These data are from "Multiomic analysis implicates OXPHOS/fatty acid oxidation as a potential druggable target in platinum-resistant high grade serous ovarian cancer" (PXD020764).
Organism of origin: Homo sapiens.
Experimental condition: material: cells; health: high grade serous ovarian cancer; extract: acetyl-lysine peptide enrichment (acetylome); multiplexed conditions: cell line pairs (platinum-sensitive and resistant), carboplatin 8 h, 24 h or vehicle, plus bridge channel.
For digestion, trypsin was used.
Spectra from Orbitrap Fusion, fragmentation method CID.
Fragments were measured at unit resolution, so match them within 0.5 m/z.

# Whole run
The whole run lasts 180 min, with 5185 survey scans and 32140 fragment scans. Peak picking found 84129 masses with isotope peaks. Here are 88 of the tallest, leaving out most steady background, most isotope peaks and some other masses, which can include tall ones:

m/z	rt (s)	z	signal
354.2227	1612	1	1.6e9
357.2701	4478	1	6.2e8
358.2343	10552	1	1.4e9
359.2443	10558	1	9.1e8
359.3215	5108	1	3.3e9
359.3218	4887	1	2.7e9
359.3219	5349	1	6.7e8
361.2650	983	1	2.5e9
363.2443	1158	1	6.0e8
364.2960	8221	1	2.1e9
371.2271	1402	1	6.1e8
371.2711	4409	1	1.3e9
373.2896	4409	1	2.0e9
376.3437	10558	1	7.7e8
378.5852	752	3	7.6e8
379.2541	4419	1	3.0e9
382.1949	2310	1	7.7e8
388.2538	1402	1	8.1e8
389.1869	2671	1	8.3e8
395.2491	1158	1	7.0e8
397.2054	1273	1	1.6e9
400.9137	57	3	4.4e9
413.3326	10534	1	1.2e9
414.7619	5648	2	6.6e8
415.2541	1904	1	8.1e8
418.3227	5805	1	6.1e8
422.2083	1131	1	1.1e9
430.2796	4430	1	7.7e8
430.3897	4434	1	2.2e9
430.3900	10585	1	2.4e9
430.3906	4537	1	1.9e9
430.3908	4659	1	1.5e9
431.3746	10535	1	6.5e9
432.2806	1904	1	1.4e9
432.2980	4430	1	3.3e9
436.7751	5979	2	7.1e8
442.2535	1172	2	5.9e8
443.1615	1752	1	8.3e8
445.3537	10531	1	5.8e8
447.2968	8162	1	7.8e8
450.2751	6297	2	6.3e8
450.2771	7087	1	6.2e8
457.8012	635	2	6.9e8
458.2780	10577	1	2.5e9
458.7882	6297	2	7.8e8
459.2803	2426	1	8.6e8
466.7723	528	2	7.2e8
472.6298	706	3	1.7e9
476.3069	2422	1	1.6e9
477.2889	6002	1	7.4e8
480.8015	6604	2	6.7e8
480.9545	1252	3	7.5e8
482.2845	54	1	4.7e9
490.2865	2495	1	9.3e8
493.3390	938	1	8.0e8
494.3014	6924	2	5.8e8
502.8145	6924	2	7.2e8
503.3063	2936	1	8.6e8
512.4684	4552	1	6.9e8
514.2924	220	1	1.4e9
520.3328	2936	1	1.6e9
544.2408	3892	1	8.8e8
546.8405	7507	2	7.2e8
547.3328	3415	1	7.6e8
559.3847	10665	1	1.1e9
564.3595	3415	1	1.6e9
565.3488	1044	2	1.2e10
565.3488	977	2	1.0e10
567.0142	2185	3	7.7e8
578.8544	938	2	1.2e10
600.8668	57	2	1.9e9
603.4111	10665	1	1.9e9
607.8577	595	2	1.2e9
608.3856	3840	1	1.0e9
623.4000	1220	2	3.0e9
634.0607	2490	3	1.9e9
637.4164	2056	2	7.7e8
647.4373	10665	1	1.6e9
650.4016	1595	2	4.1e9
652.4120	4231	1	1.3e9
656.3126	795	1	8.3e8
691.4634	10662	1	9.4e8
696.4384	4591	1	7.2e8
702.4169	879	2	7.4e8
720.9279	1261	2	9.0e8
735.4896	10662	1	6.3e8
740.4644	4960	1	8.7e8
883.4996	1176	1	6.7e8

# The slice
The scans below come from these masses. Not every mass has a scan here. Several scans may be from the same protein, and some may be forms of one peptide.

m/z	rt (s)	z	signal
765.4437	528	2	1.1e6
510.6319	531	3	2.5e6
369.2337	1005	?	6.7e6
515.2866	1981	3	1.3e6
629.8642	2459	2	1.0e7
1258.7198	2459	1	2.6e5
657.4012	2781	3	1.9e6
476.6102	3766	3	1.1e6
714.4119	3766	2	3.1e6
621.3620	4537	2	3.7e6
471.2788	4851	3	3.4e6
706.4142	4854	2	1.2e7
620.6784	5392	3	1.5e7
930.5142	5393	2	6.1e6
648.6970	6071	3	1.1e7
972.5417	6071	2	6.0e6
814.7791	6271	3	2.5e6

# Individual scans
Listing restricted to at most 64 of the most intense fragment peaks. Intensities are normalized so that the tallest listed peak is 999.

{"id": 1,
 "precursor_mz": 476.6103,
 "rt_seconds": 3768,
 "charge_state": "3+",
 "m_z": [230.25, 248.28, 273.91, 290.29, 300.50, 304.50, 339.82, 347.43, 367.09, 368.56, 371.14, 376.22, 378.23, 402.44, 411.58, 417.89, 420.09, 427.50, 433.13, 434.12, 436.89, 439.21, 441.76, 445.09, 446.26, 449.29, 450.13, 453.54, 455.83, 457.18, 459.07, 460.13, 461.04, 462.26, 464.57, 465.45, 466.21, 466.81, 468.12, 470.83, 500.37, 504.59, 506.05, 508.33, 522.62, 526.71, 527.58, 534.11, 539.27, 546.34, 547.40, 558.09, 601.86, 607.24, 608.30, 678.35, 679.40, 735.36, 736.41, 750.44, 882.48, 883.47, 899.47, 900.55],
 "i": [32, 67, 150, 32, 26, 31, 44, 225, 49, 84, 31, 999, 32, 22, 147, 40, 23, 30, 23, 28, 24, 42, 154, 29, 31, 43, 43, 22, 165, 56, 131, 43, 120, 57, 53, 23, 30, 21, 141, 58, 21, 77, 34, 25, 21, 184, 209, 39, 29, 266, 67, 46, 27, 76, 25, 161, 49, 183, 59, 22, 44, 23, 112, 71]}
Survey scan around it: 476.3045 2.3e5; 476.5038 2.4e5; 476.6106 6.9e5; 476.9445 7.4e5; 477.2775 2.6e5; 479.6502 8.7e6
Explained peaks: 376.22 is y1 +K(+229.16); 546.34 is y2 +K(+42.01); 273.91 is y2 2+; 347.43 is y3 2+ +F; 750.44 is y4 +G; 411.58 is y5 2+ +A; 461.04 is y6 2+ +V; 508.33 is b2 +(+229.16)-MM(+15.99); 607.24 is b3 +V; 678.35 is b4 +A; 735.36 is b5 +G; 368.56 is b5 2+; 882.48 is b6 +F; 441.76 is b6 2+; 526.71 is b7 2+ +K(+42.01); 547.40 is y2 isotope; 608.30 is b3 isotope; 679.40 is b4 isotope; 736.41 is b5 isotope; 883.47 is b6 isotope
Best match: (+229.16)-MM(+15.99)VAGFK(+42.01)K(+229.16) (0.90); or (+229.16)-M(+15.99)MVAGFK(+42.01)K(+229.16) (0.10)
These differ only in where the modification sits.
Protein: Heterogeneous nuclear ribonucleoprotein U (HNRNPU, Q00839)

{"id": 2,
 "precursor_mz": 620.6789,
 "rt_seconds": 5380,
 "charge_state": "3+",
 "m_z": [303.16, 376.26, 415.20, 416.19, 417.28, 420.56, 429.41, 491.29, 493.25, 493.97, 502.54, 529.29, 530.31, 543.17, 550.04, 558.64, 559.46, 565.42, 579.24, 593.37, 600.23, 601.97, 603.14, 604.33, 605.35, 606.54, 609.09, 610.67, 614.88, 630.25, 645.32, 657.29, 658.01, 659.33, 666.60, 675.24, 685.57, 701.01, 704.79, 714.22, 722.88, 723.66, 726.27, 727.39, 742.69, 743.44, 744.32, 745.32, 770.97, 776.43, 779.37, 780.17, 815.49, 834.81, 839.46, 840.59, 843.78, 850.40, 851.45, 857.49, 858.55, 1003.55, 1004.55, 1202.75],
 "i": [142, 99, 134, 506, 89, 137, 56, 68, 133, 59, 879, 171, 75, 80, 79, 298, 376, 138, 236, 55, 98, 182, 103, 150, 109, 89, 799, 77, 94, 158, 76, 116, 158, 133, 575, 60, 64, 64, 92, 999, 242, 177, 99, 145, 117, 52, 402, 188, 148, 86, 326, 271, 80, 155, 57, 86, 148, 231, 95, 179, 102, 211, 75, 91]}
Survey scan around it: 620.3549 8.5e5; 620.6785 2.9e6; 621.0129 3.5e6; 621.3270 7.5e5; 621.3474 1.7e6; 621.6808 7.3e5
Explained peaks: 303.16 is y2 +QR; 416.19 is y3 +L; 529.29 is y4 +L; 630.25 is y5 +T; 744.32 is y6 +N; 857.49 is y7 +L; 429.41 is y7 2+; 593.37 is y10 2+ +TGK(+42.01); 675.24 is b4; 776.43 is b5 +T; 1003.55 is b7 +GK(+42.01); 502.54 is b7 2+; 558.64 is b8 2+ +L; 666.60 is b10 2+ +NT; 722.88 is b11 2+ +L; 779.37 is b12 2+ +L; 727.39 is y6-NH3; 839.46 is y7-H2O; 493.25 is b7-H2O 2+; 543.17 is y9 2+ or b3-NH3; 657.29 is b4-H2O or b10-H2O 2+; 614.88 is prec-H2O 3+; 417.28 is y3 isotope; 530.31 is y4 isotope; 745.32 is y6 isotope; 858.55 is y7 isotope; 1004.55 is b7 isotope
Best match: (+229.16)-QMADTGK(+42.01)LNTLLQR (0.99)
Protein: Heterogeneous nuclear ribonucleoprotein U (HNRNPU, Q00839)

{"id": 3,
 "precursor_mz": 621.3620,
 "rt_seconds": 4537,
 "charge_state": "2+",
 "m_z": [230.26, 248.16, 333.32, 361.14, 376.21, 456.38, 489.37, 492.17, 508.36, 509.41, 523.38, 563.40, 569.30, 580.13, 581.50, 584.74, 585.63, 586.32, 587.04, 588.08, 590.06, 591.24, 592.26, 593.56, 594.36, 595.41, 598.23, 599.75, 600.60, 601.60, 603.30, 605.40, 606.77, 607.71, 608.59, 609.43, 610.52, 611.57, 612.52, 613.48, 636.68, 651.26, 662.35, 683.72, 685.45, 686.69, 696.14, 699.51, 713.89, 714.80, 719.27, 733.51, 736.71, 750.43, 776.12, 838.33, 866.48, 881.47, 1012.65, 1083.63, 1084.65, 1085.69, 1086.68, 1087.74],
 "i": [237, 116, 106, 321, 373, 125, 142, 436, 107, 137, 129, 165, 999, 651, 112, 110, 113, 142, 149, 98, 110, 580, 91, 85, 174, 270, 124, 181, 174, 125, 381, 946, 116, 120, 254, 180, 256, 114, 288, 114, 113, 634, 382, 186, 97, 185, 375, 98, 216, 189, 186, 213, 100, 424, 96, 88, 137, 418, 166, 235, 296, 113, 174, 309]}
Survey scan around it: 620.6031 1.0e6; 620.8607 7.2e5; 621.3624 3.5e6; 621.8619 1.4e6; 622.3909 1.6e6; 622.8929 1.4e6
Explained peaks: 376.21 is y1 +K(+229.16); 523.38 is y2 +F; 580.13 is y3 +G; 651.26 is y4 +A; 750.43 is y5 +V; 881.47 is y6 +M; 361.14 is b1 +(+229.16)-M; 492.17 is b2 +M; 591.24 is b3 +V; 662.35 is b4 +A; 719.27 is b5 +G; 866.48 is b6 +F; 612.52 is prec-H2O 2+; 592.26 is b3 isotope
Best match: (+229.16)-MMVAGFK(+229.16) (0.99)
Protein: Heterogeneous nuclear ribonucleoprotein U (HNRNPU, Q00839)

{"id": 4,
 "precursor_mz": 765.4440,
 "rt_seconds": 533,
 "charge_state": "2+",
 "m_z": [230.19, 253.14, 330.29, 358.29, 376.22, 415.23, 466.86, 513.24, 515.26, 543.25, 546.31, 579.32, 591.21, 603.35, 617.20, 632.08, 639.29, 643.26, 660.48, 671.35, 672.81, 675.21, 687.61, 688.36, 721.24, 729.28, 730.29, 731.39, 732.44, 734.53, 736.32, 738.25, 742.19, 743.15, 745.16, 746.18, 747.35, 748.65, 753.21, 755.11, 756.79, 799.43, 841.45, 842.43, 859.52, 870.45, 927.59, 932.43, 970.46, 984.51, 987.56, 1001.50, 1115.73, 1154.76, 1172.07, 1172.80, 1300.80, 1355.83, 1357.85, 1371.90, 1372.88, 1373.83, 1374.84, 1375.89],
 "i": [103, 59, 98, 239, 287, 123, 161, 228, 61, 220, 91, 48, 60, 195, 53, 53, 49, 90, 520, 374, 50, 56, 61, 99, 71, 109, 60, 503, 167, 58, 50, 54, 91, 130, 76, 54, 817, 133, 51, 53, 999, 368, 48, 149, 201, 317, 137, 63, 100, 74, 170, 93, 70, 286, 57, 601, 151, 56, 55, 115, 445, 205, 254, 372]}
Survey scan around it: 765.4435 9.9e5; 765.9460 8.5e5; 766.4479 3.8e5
Explained peaks: 376.22 is y1 +K(+229.16); 546.31 is y2 +K(+42.01); 603.35 is y3 +G; 660.48 is y4 +G; 731.39 is y5 +A; 859.52 is y6 +Q; 987.56 is y7 +Q; 1115.73 is y8 +Q; 1172.80 is y9 +G; 415.23 is b2 +(+229.16)-QG; 543.25 is b3 +Q; 671.35 is b4 +Q; 799.43 is b5 +Q; 870.45 is b6 +A; 927.59 is b7 +G; 984.51 is b8 +G; 841.45 is y6-H2O; 970.46 is y7-NH3; 330.29 is a1; 515.26 is a3; 358.29 is b1 or y1-H2O; 842.43 is a6 or y6-NH3; 756.79 is prec-H2O 2+; 732.44 is y5 isotope
Best match: (+229.16)-QGQQQAGGK(+42.01)K(+229.16) (0.99)
Protein: Heterogeneous nuclear ribonucleoprotein U (HNRNPU, Q00839)

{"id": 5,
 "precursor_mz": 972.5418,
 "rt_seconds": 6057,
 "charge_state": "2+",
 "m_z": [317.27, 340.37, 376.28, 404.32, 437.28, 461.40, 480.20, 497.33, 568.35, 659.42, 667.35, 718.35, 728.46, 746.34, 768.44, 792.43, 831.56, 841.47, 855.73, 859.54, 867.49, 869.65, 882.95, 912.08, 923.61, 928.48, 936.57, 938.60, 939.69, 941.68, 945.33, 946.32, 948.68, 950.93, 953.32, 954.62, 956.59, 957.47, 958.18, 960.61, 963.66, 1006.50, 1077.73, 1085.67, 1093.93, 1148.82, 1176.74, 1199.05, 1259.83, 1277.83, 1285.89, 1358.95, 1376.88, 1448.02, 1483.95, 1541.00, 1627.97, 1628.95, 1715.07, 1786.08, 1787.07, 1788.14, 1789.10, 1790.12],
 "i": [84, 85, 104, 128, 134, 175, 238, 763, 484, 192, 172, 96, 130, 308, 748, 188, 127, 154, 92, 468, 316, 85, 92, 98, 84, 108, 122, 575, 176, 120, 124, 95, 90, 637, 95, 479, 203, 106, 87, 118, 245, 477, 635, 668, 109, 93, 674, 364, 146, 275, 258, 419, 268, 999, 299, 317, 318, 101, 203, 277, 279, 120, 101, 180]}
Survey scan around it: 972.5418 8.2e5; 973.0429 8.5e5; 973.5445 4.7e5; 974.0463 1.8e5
Explained peaks: 497.33 is y5; 568.35 is y6 +A; 667.35 is y7 +V; 768.44 is y8 +T; 867.49 is y9 +V; 938.60 is y10 +A; 1085.67 is y11 +F; 1199.05 is y12 +L; 1285.89 is y13 +S; 1483.95 is y15 +PT; 1541.00 is y16 +G; 1627.97 is y17 +S; 317.27 is b1 +(+229.16)-S; 404.32 is b2 +S; 461.40 is b3 +G; 659.42 is b5 +PT; 746.34 is b6 +S; 859.54 is b7 +L; 1006.50 is b8 +F; 1077.73 is b9 +A; 1176.74 is b10 +V; 1277.83 is b11 +T; 1376.88 is b12 +V; 1448.02 is b13 +A; 728.46 is b6-H2O; 841.47 is b7-H2O; 1259.83 is b11-H2O; 1358.95 is b12-H2O; 376.28 is a2; 718.35 is a6; 831.56 is a7; 963.66 is prec-H2O 2+; 939.69 is y10 isotope; 1628.95 is y17 isotope
Best match: (+229.16)-SSGPTSLFAVTVAPPGAR (0.99)
Protein: Heterogeneous nuclear ribonucleoprotein U (HNRNPU, Q00839)

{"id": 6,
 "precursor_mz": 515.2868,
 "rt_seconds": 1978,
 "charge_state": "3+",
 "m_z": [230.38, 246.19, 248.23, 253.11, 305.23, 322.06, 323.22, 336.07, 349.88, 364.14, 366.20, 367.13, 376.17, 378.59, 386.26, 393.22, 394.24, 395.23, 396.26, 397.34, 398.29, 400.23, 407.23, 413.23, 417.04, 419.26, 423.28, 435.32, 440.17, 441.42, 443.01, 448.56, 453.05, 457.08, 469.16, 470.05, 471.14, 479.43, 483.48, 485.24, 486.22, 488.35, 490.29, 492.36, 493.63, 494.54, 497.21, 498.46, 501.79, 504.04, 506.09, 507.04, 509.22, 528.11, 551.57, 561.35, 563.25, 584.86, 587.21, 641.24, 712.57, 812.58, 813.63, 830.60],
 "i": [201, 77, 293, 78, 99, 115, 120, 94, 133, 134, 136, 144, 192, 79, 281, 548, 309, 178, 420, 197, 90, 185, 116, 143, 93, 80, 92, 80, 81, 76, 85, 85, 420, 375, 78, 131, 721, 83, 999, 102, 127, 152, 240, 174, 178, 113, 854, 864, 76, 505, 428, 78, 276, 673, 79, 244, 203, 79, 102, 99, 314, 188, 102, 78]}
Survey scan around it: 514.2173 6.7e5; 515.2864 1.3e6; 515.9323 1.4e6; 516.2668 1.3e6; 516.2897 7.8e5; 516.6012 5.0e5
Explained peaks: nothing assigned
Best match: no reliable match

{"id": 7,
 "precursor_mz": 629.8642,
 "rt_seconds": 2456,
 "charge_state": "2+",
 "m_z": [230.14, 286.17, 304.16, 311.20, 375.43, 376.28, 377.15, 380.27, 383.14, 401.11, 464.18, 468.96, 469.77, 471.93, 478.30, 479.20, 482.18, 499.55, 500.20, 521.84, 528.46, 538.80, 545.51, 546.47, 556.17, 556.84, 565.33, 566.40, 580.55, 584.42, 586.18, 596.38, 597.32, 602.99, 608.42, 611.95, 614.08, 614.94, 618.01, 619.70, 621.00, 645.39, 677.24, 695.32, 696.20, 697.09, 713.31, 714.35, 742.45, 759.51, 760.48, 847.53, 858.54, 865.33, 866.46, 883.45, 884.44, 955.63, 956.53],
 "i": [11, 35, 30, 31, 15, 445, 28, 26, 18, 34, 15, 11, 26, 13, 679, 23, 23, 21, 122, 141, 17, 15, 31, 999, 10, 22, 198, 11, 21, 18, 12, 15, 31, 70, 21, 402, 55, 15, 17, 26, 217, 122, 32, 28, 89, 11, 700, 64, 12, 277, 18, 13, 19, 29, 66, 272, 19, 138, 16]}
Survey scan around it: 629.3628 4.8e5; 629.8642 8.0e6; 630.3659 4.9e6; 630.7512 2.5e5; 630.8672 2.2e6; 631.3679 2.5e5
Explained peaks: 376.28 is y1 +K(+229.16); 546.47 is y2 +K(+42.01); 645.39 is y3 +V; 759.51 is y4 +N; 380.27 is y4 2+; 955.63 is y6 +PV; 478.30 is y6 2+; 521.84 is y7 2+ +S; 565.33 is y8 2+ +S; 304.16 is b3 +(+42.01)-SSS; 401.11 is b4 +P; 500.20 is b5 +V; 713.31 is b7 +NV; 883.45 is b8 +K(+42.01); 286.17 is b3-H2O; 482.18 is b5-H2O; 597.32 is b6-NH3; 695.32 is b7-H2O; 696.20 is b7-NH3; 866.46 is b8-NH3; 621.00 is prec-H2O 2+; 377.15 is y1 isotope; 697.09 is b7-NH3 isotope; 714.35 is b7 isotope; 760.48 is y4 isotope; 884.44 is b8 isotope; 956.53 is y6 isotope
Best match: (+42.01)-SSSPVNVK(+42.01)K(+229.16) (0.99)
Protein: Heterogeneous nuclear ribonucleoprotein U (HNRNPU, Q00839)

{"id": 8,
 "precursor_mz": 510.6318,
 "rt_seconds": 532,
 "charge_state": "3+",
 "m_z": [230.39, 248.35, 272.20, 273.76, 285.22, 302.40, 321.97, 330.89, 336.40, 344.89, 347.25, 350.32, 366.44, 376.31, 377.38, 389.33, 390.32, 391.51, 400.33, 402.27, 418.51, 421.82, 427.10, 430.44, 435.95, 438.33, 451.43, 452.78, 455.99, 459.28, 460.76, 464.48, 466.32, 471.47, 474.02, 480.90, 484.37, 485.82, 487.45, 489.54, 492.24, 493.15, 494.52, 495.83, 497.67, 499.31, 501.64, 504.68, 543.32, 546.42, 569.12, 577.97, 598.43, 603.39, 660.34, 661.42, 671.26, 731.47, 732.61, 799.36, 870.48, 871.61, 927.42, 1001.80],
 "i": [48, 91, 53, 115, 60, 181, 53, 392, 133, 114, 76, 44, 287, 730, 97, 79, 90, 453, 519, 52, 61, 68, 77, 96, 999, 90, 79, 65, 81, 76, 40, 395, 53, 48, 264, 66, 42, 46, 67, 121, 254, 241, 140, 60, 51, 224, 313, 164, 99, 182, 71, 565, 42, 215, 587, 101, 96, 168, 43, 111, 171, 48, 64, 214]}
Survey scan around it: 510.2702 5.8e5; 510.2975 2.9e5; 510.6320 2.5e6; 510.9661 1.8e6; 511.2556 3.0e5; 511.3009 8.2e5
Same neutral mass as scan 4, at another charge and at about the same time. The peaks in common include that scan's b5, b6, b7, y1, y2, y3, y4 and y5.
Explained peaks: 376.31 is y1 +K(+229.16); 546.42 is y2 +K(+42.01); 273.76 is y2 2+; 603.39 is y3 +G; 302.40 is y3 2+; 660.34 is y4 +G; 330.89 is y4 2+; 731.47 is y5 +A; 366.44 is y5 2+; 430.44 is y6 2+ +Q; 494.52 is y7 2+ +Q; 543.32 is b3 +(+229.16)-QGQ; 671.26 is b4 +Q; 336.40 is b4 2+; 799.36 is b5 +Q; 400.33 is b5 2+; 870.48 is b6 +A; 435.95 is b6 2+; 927.42 is b7 +G; 464.48 is b7 2+; 577.97 is b9 2+ +GK(+42.01); 391.51 is b5-H2O 2+ or y9 3+; 504.68 is prec-H2O 3+; 377.38 is y1 isotope; 661.42 is y4 isotope; 732.61 is y5 isotope; 871.61 is b6 isotope
Best match: (+229.16)-QGQQQAGGK(+42.01)K(+229.16) (0.99)
Protein: Heterogeneous nuclear ribonucleoprotein U (HNRNPU, Q00839)

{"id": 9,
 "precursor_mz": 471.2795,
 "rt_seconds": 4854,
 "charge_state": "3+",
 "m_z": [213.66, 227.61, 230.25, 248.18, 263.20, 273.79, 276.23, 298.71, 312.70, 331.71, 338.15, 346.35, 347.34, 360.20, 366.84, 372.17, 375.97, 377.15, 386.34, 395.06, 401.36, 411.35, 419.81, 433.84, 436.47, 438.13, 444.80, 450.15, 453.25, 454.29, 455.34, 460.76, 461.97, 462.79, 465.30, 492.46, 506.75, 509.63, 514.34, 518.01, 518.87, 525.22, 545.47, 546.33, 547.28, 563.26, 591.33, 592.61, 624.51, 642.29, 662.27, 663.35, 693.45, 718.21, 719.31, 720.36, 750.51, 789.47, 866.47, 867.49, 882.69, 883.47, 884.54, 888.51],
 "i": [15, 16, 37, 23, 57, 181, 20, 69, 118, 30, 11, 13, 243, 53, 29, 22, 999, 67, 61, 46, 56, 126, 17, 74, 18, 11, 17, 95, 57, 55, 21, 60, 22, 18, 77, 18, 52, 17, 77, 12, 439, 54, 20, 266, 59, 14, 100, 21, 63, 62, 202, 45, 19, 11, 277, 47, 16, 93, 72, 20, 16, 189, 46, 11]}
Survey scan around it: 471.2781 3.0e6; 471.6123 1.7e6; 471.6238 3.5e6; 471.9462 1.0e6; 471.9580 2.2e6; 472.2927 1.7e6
Relative to scan 1, the neutral mass is about 15.99 Da lighter. The peaks in common include that scan's y2, y2 2+, y3 2+, y5 2+ and y6 2+. Moved by the same mass, divided by the ion's charge: scan 1's b3 to 591.33, b4 to 662.27, b5 to 719.31, b5 2+ to 360.20, b6 to 866.47.
Explained peaks: 546.33 is y2 +K(+42.01)K(+229.16); 273.79 is y2 2+; 347.34 is y3 2+ +F; 375.97 is y4 2+ +G; 411.35 is y5 2+ +A; 460.76 is y6 2+ +V; 591.33 is b3 +(+229.16)-MMV; 662.27 is b4 +A; 331.71 is b4 2+; 719.31 is b5 +G; 360.20 is b5 2+; 866.47 is b6 +F; 433.84 is b6 2+; 518.87 is b7 2+ +K(+42.01); 547.28 is y2 isotope; 663.35 is b4 isotope; 720.36 is b5 isotope; 867.49 is b6 isotope
Best match: (+229.16)-MMVAGFK(+42.01)K(+229.16) (0.99)
Protein: Heterogeneous nuclear ribonucleoprotein U (HNRNPU, Q00839)

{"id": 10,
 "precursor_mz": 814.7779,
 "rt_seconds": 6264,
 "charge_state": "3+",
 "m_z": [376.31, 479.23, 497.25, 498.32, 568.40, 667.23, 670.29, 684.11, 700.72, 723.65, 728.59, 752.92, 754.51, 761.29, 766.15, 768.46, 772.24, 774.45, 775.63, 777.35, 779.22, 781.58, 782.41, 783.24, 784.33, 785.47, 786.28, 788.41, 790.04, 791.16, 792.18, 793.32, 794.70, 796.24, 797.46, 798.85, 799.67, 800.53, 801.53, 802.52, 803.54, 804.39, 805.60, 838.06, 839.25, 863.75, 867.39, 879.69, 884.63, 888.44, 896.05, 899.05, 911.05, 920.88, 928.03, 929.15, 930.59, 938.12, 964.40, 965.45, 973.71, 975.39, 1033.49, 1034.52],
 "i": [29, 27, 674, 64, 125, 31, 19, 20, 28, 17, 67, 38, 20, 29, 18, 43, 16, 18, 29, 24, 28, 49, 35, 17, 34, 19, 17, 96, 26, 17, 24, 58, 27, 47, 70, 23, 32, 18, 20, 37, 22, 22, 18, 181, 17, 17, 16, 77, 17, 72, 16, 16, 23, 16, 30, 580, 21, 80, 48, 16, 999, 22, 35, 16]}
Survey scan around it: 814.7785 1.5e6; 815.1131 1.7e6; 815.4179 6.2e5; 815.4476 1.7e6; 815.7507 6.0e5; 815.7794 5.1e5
Against scan 5, this peptide measures about 498.24 Da heavier. Recurring here: scan 5's y5, y6 and y8.
Explained peaks: 497.25 is y5; 568.40 is y6 +A; 768.46 is y8 +TV; 728.59 is b5; 752.92 is b13 2+; 788.41 is b14 2+ +A; 838.06 is b15 2+ +V; 888.44 is b16 2+ +T; 938.12 is b17 2+ +V; 973.71 is b18 2+ +A; 479.23 is y5-H2O; 797.46 is b6-H2O; 929.15 is b17-H2O 2+; 498.32 is y5 isotope
Best match: (+229.16)-EAAGK(+42.01)SSGPTSLFAVTVAPPGAR (0.90)
Protein: Heterogeneous nuclear ribonucleoprotein U (HNRNPU, Q00839)

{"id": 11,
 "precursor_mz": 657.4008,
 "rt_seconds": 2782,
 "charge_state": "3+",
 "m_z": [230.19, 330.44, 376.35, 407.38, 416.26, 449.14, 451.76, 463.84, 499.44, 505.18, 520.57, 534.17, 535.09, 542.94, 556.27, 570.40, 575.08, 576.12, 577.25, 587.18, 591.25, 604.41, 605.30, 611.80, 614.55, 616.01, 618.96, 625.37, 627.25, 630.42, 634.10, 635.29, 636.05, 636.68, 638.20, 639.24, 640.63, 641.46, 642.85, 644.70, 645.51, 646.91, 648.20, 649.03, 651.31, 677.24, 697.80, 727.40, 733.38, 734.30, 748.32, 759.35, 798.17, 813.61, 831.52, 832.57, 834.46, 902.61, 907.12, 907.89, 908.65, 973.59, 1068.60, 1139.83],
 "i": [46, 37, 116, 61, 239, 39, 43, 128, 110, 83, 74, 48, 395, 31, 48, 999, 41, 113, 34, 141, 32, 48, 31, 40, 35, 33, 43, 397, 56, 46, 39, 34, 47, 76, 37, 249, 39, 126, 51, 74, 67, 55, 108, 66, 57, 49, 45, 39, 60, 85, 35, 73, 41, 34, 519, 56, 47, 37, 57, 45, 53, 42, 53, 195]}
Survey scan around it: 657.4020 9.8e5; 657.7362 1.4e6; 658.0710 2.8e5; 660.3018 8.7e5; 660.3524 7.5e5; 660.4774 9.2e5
Explained peaks: nothing assigned
Best match: not identified

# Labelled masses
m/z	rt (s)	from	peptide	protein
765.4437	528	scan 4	(+229.16)-QGQQQAGGK(+42.01)K(+229.16)	HNRNPU
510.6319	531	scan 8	(+229.16)-QGQQQAGGK(+42.01)K(+229.16)	HNRNPU
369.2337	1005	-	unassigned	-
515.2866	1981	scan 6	unassigned	-
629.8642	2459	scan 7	(+42.01)-SSSPVNVK(+42.01)K(+229.16)	HNRNPU
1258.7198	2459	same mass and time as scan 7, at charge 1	(+42.01)-SSSPVNVK(+42.01)K(+229.16)	HNRNPU
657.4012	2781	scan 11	unassigned	-
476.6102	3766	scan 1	(+229.16)-MM(+15.99)VAGFK(+42.01)K(+229.16) (site uncertain)	HNRNPU
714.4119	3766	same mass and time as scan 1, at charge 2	(+229.16)-MM(+15.99)VAGFK(+42.01)K(+229.16) (site uncertain)	HNRNPU
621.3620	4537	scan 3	(+229.16)-MMVAGFK(+229.16)	HNRNPU
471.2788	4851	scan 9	(+229.16)-MMVAGFK(+42.01)K(+229.16)	HNRNPU
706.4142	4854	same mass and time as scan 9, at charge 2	(+229.16)-MMVAGFK(+42.01)K(+229.16)	HNRNPU
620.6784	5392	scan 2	(+229.16)-QMADTGK(+42.01)LNTLLQR	HNRNPU
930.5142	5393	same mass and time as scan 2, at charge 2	(+229.16)-QMADTGK(+42.01)LNTLLQR	HNRNPU
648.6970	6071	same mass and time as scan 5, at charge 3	(+229.16)-SSGPTSLFAVTVAPPGAR	HNRNPU
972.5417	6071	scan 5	(+229.16)-SSGPTSLFAVTVAPPGAR	HNRNPU
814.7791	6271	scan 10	(+229.16)-EAAGK(+42.01)SSGPTSLFAVTVAPPGAR	HNRNPU

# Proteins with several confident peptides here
- Scans 1, 2, 3, 4, 5, 7, 8, 9 and 10: 7 peptides of Heterogeneous nuclear ribonucleoprotein U (HNRNPU, Q00839). These scans cover residues 2-10, 182-214 and 537-558 of its 825 residues.